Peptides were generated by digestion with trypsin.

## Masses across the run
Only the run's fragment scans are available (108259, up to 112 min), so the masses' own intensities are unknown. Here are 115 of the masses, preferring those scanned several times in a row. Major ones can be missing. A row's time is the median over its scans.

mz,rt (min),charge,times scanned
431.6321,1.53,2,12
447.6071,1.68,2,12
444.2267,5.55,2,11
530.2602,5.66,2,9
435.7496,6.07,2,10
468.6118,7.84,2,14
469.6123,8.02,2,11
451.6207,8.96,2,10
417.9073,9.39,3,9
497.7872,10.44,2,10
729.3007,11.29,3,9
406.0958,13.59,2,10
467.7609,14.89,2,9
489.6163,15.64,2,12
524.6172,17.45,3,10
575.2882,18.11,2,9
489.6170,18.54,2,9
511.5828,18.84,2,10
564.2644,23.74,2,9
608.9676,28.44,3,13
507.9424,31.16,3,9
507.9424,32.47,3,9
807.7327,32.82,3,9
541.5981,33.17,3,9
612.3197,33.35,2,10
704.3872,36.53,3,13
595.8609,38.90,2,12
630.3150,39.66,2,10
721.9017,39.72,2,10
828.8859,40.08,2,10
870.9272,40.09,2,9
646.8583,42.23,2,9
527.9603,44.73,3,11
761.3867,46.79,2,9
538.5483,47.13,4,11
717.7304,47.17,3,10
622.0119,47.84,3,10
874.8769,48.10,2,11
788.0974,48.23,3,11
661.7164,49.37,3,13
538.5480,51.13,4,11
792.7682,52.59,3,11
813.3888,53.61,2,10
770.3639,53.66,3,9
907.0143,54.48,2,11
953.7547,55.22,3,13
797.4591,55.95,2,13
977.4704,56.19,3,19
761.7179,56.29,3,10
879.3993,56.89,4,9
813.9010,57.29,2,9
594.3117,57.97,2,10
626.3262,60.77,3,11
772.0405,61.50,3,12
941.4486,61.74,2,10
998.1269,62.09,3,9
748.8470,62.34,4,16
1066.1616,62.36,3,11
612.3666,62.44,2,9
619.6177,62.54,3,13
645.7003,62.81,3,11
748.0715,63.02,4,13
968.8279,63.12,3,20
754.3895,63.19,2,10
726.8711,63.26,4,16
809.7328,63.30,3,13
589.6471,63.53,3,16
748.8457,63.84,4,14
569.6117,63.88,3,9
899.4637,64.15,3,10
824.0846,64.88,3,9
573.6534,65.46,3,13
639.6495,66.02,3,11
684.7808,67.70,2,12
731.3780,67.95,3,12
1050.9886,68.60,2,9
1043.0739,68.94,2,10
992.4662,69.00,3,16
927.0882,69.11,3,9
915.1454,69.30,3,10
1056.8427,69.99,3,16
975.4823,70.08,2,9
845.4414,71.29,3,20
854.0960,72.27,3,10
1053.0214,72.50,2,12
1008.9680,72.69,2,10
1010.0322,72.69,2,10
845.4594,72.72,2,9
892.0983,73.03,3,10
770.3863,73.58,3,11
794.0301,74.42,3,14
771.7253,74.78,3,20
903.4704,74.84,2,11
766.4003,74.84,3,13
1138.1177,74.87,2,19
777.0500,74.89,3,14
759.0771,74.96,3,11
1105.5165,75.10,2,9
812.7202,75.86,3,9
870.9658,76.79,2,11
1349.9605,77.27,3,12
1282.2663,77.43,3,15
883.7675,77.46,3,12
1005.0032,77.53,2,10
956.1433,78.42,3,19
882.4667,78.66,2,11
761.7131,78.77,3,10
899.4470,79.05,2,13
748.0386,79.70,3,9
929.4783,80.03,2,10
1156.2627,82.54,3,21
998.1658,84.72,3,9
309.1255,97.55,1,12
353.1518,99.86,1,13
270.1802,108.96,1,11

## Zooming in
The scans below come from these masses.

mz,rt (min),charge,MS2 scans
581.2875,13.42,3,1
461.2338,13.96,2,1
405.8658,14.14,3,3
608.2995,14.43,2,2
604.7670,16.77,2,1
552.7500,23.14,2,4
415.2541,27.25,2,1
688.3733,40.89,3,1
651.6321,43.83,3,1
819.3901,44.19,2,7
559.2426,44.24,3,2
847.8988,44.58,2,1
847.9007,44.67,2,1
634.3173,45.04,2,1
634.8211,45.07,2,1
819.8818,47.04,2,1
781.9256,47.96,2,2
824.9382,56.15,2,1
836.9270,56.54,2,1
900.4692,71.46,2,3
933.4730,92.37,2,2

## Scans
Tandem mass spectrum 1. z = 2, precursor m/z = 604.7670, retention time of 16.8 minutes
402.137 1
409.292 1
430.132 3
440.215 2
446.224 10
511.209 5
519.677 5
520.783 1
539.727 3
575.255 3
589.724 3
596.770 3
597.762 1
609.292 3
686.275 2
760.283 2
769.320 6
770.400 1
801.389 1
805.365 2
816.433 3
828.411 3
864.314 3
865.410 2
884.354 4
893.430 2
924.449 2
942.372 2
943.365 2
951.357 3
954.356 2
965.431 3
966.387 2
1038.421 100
Marked peaks: none
Possible peptides: unknown

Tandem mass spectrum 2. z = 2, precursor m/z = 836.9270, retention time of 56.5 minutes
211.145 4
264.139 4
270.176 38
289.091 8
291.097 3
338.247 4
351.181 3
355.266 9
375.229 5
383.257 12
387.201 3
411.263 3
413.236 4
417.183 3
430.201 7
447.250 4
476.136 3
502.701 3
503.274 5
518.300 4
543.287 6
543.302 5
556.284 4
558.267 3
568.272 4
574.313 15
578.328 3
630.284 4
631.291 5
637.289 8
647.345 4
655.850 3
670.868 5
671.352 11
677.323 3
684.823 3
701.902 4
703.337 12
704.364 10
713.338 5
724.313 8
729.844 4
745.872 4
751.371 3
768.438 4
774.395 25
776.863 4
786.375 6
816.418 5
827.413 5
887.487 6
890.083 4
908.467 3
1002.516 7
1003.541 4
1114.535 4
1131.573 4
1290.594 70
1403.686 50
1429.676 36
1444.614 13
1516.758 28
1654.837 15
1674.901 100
Marked peaks:
- 1290.594: y12+
- 1403.686: y13+
- 270.176: b3+
- 1516.758: y14+
- 774.395: y8+
- 574.313: y6+
- 671.352: b6+
- 637.289: y12-NH3++
- 1002.516: y10+
- 786.375: b7+
- 887.487: y9+
- 503.274: y5+
- 543.302: b5+
- 387.201: int LIC(cam)
Possible peptides:
1. GVLIC(cam)QDLAEAEAGVK - 0.99

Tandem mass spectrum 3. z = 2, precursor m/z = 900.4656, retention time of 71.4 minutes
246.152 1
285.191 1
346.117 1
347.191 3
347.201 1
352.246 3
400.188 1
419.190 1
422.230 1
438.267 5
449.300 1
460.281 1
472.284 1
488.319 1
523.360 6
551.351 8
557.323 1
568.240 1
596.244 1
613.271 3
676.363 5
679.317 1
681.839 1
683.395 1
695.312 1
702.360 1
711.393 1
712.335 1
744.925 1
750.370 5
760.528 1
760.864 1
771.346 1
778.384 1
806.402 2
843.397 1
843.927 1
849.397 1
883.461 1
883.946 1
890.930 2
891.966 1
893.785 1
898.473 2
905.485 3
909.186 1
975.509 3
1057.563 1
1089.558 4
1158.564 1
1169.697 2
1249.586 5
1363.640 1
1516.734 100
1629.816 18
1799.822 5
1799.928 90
Marked peaks:
- 1516.734: y14+
- 1799.928: precursor+
- 1629.816: y15+
- 551.351: b6+
- 523.360: a6+
- 750.370: y14-NH3++
- 1249.586: y11+
- 438.267: b5+
- 676.363: y6+
- 1089.558: y10+
- 975.509: y9+
- 613.271: int PGIC(cam)NA
- 806.402: y15-H2O++
- 711.393: b7+
- 347.201: y3+
- 460.281: y4+
- 891.966: precursor-NH3++
- 246.152: y2+
- 346.117: int C(cam)NA
- 843.927: y16++
- 681.839: y12++
Possible peptides:
1. LGLPGIC(cam)NAVEDTITAR - 0.99

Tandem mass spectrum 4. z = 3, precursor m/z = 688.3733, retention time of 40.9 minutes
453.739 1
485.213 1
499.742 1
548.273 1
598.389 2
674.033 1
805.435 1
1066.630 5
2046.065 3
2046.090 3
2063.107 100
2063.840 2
Marked peaks:
- 1066.630: y10+
- 598.389: y6+
Possible peptides:
1. TGIGRPGPC(cam)TPWGKPALGLK - 0.60

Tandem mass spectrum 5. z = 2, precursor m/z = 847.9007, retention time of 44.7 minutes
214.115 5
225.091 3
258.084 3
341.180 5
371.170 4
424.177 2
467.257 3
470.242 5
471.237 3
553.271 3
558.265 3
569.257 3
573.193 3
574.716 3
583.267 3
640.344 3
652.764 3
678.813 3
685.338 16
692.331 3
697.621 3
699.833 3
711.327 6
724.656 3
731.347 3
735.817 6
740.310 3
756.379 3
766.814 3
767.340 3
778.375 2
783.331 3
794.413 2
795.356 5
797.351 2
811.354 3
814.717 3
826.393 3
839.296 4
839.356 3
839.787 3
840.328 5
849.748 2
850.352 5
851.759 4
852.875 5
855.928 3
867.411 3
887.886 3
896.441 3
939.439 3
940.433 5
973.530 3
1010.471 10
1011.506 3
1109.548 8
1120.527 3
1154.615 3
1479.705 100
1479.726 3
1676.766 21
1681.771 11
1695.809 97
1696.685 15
Marked peaks:
- 1479.705: y13+
- 685.338: b6+
- 1010.471: y9+
- 1109.548: y10+
- 711.327: y6+
- 470.242: int PC(cam)LV
- 731.347: y13-H2O++
- 756.379: b7+
- 939.439: y8+
- 583.267: y5+
- 640.344: int PC(cam)LVAV
Possible peptides:
1. (cam)-GTPC(cam)LVAVEQDYTGK - 0.40

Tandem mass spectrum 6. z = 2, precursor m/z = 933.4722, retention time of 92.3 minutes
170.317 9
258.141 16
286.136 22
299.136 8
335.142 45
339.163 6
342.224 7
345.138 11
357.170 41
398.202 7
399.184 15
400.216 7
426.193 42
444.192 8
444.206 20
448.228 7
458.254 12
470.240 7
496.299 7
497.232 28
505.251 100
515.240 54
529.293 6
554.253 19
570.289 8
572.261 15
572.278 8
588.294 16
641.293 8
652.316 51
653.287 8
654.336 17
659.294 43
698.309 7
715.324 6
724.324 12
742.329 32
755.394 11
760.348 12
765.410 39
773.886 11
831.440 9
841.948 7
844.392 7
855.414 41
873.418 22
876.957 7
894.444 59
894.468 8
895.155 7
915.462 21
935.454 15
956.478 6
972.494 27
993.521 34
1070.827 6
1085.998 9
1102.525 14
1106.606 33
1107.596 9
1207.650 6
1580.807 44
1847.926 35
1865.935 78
Marked peaks:
- 505.251: y4+
- 1865.935: precursor+
- 894.444: y7+
- 515.240: b6+
- 652.316: y5+
- 335.142: y2+
- 1580.807: y15+
- 659.294: b8+
- 426.193: b5-H2O+
- 357.170: b4+
- 855.414: b10-H2O+
- 765.410: y6+
- 993.521: y8+
- 1106.606: y9+
- 742.329: b9-H2O+
- 497.232: b6-H2O+
- 972.494: b11+
- 873.418: b10+
- 286.136: b3+
- 444.206: b5+
- 554.253: b7-H2O+
- 258.141: a3+
- 572.261: b7+
- 760.348: b9+
- 755.394: y14++
- 831.440: y16-H2O++
- 641.293: b8-H2O+
- 448.228: y3+
- 1207.650: y10+
- 339.163: b4-H2O+
Possible peptides:
1. DAVASAGSTLVELFGLC(cam)R - 0.99

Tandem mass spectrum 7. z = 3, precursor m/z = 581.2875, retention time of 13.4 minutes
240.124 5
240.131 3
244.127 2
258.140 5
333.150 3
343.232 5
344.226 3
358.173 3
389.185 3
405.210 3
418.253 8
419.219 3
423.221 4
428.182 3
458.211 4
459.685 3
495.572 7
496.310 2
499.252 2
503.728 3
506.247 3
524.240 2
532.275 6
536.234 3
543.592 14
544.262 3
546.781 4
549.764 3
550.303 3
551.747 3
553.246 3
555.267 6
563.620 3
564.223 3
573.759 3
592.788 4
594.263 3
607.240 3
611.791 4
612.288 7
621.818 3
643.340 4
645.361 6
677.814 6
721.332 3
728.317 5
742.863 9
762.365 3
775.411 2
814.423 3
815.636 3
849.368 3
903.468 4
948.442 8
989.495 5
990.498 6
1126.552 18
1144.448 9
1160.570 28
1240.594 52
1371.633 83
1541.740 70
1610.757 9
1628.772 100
Marked peaks:
- 1628.772: y16+
- 1371.633: y13+
- 1541.740: y15+
- 1240.594: y12+
- 1126.552: y10+
- 543.592: y16+++
- 1610.757: y16-H2O+
- 742.863: y14++
- 612.288: y12-NH3++
- 532.275: y4+
- 645.361: y5+
- 555.267: y10-NH3++
- 990.498: y9+ M+1
- 677.814: y13-NH3++
- 989.495: y9+
- 258.140: b3+
- 611.791: y12-H2O++
- 423.221: y7++
- 389.185: int SGLM
- 762.365: y15-H2O++
- 240.131: b3-H2O+
- 358.173: int DKN
- 244.127: int DK
Possible peptides:
1. ISGLMGGHSGAEIDKNR - 0.99

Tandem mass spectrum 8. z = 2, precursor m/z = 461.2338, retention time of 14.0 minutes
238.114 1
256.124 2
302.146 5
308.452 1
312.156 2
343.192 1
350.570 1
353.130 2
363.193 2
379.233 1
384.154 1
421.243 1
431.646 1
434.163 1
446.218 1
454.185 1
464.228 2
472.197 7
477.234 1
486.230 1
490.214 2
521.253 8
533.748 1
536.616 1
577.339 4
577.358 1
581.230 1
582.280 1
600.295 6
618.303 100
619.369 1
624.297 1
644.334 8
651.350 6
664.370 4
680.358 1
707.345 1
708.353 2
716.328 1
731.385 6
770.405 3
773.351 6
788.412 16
Marked peaks: none
Possible peptides: unassigned

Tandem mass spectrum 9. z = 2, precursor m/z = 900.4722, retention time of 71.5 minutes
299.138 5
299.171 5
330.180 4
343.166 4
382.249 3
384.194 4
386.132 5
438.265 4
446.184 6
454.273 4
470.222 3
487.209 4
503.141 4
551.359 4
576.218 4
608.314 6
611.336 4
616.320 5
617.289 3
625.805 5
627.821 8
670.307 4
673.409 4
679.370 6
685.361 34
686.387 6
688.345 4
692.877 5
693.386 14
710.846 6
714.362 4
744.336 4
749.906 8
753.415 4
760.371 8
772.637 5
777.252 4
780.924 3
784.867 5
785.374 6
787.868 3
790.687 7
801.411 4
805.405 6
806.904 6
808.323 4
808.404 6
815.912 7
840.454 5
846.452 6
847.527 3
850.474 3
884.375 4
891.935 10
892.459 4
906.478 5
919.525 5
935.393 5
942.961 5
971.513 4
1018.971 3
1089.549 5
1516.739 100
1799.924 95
Same precursor as scan 3 and at about the same time. Shared peaks include scan 3's b5+, b6+, y10+ and y14+.
Marked peaks:
- 1516.739: y14+
- 1799.924: precursor+
- 693.386: b7-H2O+
- 805.405: y7+
- 806.904: y15-NH3++
- 808.404: b8-NH3+
- 1089.549: y10+
- 330.180: y3-NH3+
- 438.265: b5+
- 551.359: b6+
Possible peptides:
1. LGLPGIC(cam)NAVEDTITAR - 0.90

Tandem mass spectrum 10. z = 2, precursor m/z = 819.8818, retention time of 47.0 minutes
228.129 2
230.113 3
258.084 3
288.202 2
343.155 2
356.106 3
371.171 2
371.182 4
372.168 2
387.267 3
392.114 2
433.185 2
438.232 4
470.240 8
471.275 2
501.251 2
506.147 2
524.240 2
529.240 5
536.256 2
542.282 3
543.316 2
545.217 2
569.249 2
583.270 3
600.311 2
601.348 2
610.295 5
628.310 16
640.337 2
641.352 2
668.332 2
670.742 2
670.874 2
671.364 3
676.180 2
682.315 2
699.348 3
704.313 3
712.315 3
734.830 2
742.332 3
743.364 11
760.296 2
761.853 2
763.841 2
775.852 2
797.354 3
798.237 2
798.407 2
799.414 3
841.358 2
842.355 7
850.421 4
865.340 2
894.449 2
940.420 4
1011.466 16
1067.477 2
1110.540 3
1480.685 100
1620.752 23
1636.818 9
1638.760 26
Marked peaks:
- 1480.685: y13+
- 1638.760: precursor+
- 628.310: b6+
- 1011.466: y9+
- 470.240: int PC(cam)LV
- 529.240: b5+
- 610.295: b6-H2O+
- 940.420: y8+
- 712.315: y6+
- 699.348: b7+
- 1110.540: y10+
- 583.270: y5+
- 501.251: a5+
- 798.407: b8+
- 841.358: y7+
- 371.171: int PC(cam)L
Possible peptides:
1. GTPC(cam)LVAVEQ(deam)DYTGK - 0.98

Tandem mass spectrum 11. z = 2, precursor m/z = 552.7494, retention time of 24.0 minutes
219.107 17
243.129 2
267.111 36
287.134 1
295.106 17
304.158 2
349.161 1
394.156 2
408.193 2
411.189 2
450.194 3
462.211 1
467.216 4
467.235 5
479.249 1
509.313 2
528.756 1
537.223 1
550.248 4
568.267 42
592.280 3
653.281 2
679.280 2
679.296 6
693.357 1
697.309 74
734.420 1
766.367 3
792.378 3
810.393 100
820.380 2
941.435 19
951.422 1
Marked peaks:
- 810.393: y6+
- 697.309: y5+
- 568.267: y4+
- 267.111: a2+
- 941.435: y7+
- 295.106: b2+
- 679.296: y5-H2O+
- 550.248: y4-H2O+
- 467.216: y3+
- 450.194: y3-NH3+
- 792.378: y6-H2O+
- 408.193: b3+
- 304.158: y2+
- 394.156: int ETY
- 537.223: b4+
- 287.134: y2-NH3+
- 462.211: y7-H2O++
- 349.161: y5++
Possible peptides:
1. YMIETYER - 0.99

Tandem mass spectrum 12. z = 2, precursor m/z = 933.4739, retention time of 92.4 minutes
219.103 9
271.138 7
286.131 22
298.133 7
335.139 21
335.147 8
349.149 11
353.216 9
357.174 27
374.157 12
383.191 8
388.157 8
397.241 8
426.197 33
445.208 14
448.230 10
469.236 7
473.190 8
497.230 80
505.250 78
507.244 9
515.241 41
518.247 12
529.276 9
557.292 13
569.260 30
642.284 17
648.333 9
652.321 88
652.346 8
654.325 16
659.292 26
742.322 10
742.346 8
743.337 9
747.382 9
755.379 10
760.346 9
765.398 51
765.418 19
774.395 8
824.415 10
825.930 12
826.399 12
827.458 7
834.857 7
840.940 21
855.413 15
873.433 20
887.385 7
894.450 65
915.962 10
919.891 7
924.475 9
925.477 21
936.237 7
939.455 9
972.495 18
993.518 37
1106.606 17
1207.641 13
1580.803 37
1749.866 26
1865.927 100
Same precursor as scan 6 and at about the same time. The peaks in common include that scan's y5+, y6+, y7+, y8+, y9+, y10+, y14++ and y15+.
Marked peaks:
- 1865.927: precursor+
- 652.321: y5+
- 497.230: b6-H2O+
- 505.250: y4+
- 894.450: y7+
- 765.398: y6+
- 515.241: b6+
- 993.518: y8+
- 1580.803: y15+
- 426.197: b5-H2O+
- 357.174: b4+
- 659.292: b8+
- 873.433: b10+
- 972.495: b11+
- 1106.606: y9+
- 855.413: b10-H2O+
- 1207.641: y10+
- 755.379: y14++
- 448.230: y3+
- 760.346: b9+
- 924.475: precursor-H2O++
- 335.147: y2+
- 742.346: b9-H2O+
Possible peptides:
1. DAVASAGSTLVELFGLC(cam)R - 0.99

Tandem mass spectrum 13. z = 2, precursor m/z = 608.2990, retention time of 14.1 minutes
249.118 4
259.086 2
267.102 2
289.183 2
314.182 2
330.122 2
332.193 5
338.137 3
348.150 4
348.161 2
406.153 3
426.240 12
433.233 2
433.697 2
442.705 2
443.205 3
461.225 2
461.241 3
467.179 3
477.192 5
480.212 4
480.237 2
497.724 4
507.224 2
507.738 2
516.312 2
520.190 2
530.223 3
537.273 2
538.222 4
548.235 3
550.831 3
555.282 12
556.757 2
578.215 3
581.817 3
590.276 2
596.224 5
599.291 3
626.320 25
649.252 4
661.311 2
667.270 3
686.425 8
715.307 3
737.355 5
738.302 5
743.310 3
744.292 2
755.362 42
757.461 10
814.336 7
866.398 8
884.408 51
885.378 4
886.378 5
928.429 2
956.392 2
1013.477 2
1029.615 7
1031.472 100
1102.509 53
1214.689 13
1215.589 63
Marked peaks:
- 1031.472: y9+
- 1215.589: precursor+
- 1102.509: y10+
- 884.408: y8+
- 755.362: y7+
- 626.320: y6+
- 426.240: y4+
- 555.282: y5+
- 866.398: y8-H2O+
- 737.355: y7-H2O+
- 332.193: b3+
- 477.192: int AFEE
- 348.150: int AFE
- 461.241: b4+
- 599.291: precursor-H2O++
- 289.183: y3+
- 442.705: y8++
- 661.311: b6+
- 433.697: y8-H2O++
- 537.273: y5-H2O+
- 507.224: y9-H2O++
- 314.182: b3-H2O+
- 590.276: b5+
Possible peptides:
1. IAFEEAEHAAK - 0.99

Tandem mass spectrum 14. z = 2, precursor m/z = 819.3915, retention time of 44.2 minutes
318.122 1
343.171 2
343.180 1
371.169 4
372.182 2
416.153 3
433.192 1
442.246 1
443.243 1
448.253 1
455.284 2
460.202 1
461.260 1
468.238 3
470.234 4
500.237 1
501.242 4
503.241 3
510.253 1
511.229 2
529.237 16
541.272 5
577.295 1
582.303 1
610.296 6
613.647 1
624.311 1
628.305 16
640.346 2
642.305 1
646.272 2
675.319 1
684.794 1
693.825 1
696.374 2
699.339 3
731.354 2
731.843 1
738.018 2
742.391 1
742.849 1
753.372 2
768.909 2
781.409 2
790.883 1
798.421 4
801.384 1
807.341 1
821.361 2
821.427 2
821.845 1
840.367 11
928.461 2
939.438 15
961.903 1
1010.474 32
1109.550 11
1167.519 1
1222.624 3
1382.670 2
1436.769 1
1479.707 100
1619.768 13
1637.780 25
Compared with scan 10, the neutral mass is about 0.98 Da lighter. Shared peaks include scan 10's b5+, b6+, b7+ and b8+. Shifted by that mass: scan 10's y7+ to 840.367, y8+ to 939.438, y9+ to 1010.474, y10+ to 1109.550, y13+ to 1479.707.
Marked peaks:
- 1479.707: y13+
- 1010.474: y9+
- 1637.780: precursor+
- 628.305: b6+
- 529.237: b5+
- 939.438: y8+
- 840.367: y7+
- 1109.550: y10+
- 610.296: b6-H2O+
- 501.242: a5+
- 798.421: b8+
- 1222.624: y11+
- 468.238: y4+
- 699.339: b7+
- 416.153: b4+
- 640.346: int PC(cam)LVAV
- 511.229: b5-H2O+
- 1382.670: y12+
- 731.354: y13-H2O++
- 731.843: y13-NH3++
- 790.883: y14++
Possible peptides:
1. GTPC(cam)LVAVEQDYTGK - 0.99

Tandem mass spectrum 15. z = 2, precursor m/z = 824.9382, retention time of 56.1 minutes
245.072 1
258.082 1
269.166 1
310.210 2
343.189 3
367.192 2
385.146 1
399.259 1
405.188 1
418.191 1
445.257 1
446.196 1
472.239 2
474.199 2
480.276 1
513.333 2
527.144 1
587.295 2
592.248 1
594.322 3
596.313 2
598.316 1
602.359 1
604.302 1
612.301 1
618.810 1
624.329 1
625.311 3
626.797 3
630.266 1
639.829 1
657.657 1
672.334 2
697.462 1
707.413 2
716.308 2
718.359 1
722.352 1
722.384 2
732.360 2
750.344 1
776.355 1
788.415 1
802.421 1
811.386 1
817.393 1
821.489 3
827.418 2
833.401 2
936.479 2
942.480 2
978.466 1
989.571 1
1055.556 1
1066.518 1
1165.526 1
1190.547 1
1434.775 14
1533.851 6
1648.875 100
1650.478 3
Marked peaks:
- 1648.875: precursor+
- 1434.775: y12+
- 1533.851: y13+
- 594.322: y5+
- 367.192: y3+
- 472.239: b4+
- 707.413: y6+
- 942.480: b8+
- 716.308: b6+
- 480.276: y4+
- 1055.556: b9+
- 811.386: b7-H2O+
Possible peptides:
1. DVKEDEIILNIGYK - 0.99

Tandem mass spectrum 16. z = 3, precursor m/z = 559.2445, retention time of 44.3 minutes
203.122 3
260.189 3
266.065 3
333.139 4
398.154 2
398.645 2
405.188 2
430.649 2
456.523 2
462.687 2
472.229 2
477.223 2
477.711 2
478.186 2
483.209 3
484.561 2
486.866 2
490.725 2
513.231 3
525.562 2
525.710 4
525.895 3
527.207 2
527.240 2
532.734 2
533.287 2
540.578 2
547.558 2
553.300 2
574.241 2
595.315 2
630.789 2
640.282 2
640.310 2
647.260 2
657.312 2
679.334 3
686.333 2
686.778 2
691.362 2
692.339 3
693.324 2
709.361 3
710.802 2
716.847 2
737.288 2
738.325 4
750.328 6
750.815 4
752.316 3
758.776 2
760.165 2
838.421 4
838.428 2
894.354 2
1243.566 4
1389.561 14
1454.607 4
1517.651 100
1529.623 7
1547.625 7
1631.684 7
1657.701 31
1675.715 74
Marked peaks: none
Possible peptides: not identified

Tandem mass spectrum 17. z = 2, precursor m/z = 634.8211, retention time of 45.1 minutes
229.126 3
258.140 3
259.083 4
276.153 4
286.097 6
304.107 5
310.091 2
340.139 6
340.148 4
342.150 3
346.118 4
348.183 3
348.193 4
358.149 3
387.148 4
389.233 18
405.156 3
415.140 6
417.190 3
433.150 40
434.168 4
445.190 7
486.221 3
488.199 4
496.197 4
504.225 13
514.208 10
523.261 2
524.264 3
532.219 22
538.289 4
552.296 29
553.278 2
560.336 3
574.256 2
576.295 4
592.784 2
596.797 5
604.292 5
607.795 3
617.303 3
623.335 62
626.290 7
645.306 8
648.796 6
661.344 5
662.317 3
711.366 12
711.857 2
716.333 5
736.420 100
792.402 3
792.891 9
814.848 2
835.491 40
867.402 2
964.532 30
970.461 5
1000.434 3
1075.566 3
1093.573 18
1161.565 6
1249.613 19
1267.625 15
Marked peaks:
- 736.420: y6+
- 623.335: y5+
- 433.150: b4+
- 835.491: y7+
- 964.532: y8+
- 552.296: y4+
- 532.219: b5+
- 1093.573: y9+
- 389.233: y3+
- 1267.625: precursor+
- 504.225: a5+
- 514.208: b5-H2O+
- 645.306: b6+
- 445.190: int SEEV
- 415.140: b4-H2O+
- 286.097: b3-H2O+
- 304.107: b3+
- 716.333: b7+
- 276.153: y2+
- 538.289: y9-H2O++
- 258.140: y2-H2O+
- 405.156: a4+
- 1075.566: y9-H2O+
Possible peptides:
1. SSEEVIAYLEK isolated at M+1 - 0.99

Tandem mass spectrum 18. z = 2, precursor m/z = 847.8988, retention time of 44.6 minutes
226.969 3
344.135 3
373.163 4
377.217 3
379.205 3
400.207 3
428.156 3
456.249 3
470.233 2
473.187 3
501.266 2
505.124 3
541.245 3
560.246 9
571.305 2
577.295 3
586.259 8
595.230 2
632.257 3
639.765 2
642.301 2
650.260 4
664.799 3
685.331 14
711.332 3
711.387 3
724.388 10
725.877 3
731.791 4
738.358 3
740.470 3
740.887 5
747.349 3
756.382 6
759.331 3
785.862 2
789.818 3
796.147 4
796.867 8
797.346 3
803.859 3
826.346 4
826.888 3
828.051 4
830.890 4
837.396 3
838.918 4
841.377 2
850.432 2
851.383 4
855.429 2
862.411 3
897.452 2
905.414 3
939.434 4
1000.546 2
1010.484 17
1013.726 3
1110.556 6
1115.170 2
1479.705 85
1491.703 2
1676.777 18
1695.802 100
Relative to scan 14, this peptide measures about 57.01 Da heavier. The peaks in common include scan 14's y8+, y9+ and y13+. Shifted by that mass: that scan's b5+ to 586.259, b6+ to 685.331, b8+ to 855.429.
Marked peaks:
- 1479.705: y13+
- 1010.484: y9+
- 685.331: b6+
- 586.259: b5+
- 756.382: b7+
- 939.434: y8+
- 473.187: b4+
- 711.332: y6+
- 738.358: b7-H2O+
- 1491.703: b13+
- 855.429: b8+
- 470.233: y8++
Possible peptides:
1. (cam)-GTPC(cam)LVAVEQDYTGK - 0.65

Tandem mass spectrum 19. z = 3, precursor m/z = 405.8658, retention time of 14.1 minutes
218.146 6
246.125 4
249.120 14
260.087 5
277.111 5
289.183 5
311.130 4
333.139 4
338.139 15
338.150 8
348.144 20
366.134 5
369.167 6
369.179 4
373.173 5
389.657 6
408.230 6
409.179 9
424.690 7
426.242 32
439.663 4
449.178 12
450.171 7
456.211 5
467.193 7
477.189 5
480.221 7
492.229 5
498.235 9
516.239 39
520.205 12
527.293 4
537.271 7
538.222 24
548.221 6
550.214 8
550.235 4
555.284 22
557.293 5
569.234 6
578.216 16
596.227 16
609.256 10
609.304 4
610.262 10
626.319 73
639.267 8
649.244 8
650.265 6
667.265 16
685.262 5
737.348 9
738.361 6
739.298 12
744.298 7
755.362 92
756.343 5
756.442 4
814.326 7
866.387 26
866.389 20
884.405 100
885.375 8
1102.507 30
The same neutral mass as scan 13, in a different charge state and at about the same time. The peaks in common include that scan's y3+, y4+, y5+, y6+, y7+, y8+ and y10+.
Marked peaks:
- 884.405: y8+
- 755.362: y7+
- 626.319: y6+
- 516.239: y9++
- 426.242: y4+
- 1102.507: y10+
- 555.284: y5+
- 866.389: y8-H2O+
- 409.179: int AEHA
- 737.348: y7-H2O+
- 537.271: y5-H2O+
- 408.230: y4-H2O+
- 218.146: y2+
- 289.183: y3+
- 369.179: y7-H2O++
Possible peptides:
1. IAFEEAEHAAK - 0.99

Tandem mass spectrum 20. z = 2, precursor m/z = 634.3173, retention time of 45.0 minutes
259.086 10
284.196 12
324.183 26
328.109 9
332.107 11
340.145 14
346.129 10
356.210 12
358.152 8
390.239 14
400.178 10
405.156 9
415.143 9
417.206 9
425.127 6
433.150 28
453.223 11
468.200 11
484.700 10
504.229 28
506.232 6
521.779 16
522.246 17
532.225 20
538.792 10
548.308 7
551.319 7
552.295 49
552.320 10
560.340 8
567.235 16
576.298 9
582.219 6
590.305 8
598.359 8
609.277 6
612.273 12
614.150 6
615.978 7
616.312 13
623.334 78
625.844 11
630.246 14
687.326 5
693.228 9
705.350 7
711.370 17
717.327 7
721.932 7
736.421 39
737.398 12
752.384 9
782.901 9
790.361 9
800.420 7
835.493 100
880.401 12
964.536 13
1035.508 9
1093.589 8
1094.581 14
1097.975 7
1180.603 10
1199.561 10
Marked peaks:
- 835.493: y7+
- 623.334: y5+
- 552.295: y4+
- 736.421: y6+
- 433.150: b4+
- 504.229: a5+
- 532.225: b5+
- 964.536: y8+
- 284.196: int VIA
- 1180.603: y10+
- 415.143: b4-H2O+
- 1093.589: y9+
Possible peptides:
1. SSEEVIAYLEK - 0.99

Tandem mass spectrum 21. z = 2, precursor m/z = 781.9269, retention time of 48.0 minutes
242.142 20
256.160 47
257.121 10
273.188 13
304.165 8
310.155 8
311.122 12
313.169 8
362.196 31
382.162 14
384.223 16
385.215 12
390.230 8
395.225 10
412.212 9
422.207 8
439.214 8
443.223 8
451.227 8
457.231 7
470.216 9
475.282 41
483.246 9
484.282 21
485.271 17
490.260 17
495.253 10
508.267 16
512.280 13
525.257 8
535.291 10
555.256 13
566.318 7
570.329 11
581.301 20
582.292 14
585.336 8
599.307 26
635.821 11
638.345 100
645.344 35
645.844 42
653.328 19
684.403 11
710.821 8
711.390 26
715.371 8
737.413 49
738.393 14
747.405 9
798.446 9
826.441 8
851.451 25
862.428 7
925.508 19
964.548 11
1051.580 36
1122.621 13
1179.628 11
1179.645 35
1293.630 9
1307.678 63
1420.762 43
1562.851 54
Marked peaks:
- 638.345: y5+
- 1307.678: y12+
- 1562.851: precursor+
- 737.413: y6+
- 1420.762: y13+
- 645.844: y12-NH3++
- 475.282: y4+
- 1051.580: y9+
- 1179.645: y11+
- 645.344: y12-H2O++
- 599.307: b7+
- 851.451: y7+
- 484.282: a6+
- 581.301: b7-H2O+
- 925.508: b10+
- 490.260: int LNVY
- 384.223: b4+
- 582.292: b7-NH3+
- 512.280: b6+
- 1122.621: y10+
- 964.548: y8+
- 257.121: int QGA
- 495.253: b6-NH3+
- 798.446: a9+
- 826.441: b9+
Possible peptides:
1. AALQGASLNVYINTK - 0.99

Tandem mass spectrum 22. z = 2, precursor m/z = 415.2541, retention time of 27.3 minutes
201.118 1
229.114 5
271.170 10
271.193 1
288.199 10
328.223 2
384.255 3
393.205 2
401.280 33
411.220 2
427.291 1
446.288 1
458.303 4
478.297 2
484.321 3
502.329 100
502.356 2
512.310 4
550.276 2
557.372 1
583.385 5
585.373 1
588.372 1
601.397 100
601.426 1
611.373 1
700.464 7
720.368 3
Marked peaks:
- 502.329: y4+
- 601.397: y5+
- 401.280: y3+
- 271.170: y2-NH3+
- 288.199: y2+
- 700.464: y6+
- 229.114: b2+
- 583.385: y5-H2O+
- 384.255: y3-NH3+
- 484.321: y4-H2O+
- 411.220: b4-H2O+
- 201.118: a2+
Possible peptides:
1. EVVTILR - 0.99

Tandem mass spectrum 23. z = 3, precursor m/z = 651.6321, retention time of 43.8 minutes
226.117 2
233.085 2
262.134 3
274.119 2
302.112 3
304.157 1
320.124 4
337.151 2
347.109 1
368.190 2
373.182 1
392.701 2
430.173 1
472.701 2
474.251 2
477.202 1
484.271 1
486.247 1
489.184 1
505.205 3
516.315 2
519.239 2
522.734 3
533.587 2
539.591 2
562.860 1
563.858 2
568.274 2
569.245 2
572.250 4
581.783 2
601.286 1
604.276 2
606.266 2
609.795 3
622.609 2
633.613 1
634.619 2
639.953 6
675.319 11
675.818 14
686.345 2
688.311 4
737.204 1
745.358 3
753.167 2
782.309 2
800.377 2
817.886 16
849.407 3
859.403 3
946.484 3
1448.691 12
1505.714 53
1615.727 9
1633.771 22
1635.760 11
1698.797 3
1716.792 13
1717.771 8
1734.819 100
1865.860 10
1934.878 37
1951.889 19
Marked peaks:
- 1734.819: y15+
- 1505.714: y13+
- 1633.771: y14+
- 675.818: y11++ M+1
- 1716.792: y15-H2O+
- 1448.691: y12+
- 675.319: y11++
- 1865.860: y16+
- 1717.771: y15-NH3+
- 320.124: b3+
- 946.484: y7+
- 609.795: y10++
- 262.134: y2+
- 859.403: y15-NH3++
- 505.205: b5+
- 302.112: b3-H2O+
- 604.276: b6+
- 430.173: b4-H2O+
- 601.286: y10-NH3++
Possible peptides:
1. SMTQGVMGNTPWC(cam)KLDK - 0.99

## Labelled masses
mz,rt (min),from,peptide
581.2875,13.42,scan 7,ISGLMGGHSGAEIDKNR
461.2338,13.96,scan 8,no label
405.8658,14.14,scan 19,IAFEEAEHAAK
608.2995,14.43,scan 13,IAFEEAEHAAK
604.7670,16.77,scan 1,no label
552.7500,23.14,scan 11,YMIETYER
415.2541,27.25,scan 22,EVVTILR
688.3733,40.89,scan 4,TGIGRPGPC(cam)TPWGKPALGLK (uncertain)
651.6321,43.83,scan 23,SMTQGVMGNTPWC(cam)KLDK
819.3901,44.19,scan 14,GTPC(cam)LVAVEQDYTGK
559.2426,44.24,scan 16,no label
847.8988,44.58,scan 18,(cam)-GTPC(cam)LVAVEQDYTGK (uncertain)
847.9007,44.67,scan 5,(cam)-GTPC(cam)LVAVEQDYTGK (only a guess)
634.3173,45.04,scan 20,SSEEVIAYLEK
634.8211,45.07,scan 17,SSEEVIAYLEK isolated at M+1
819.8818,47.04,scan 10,GTPC(cam)LVAVEQ(deam)DYTGK
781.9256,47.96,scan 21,AALQGASLNVYINTK
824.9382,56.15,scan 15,DVKEDEIILNIGYK
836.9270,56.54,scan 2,GVLIC(cam)QDLAEAEAGVK
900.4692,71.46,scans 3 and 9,LGLPGIC(cam)NAVEDTITAR
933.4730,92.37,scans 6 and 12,DAVASAGSTLVELFGLC(cam)R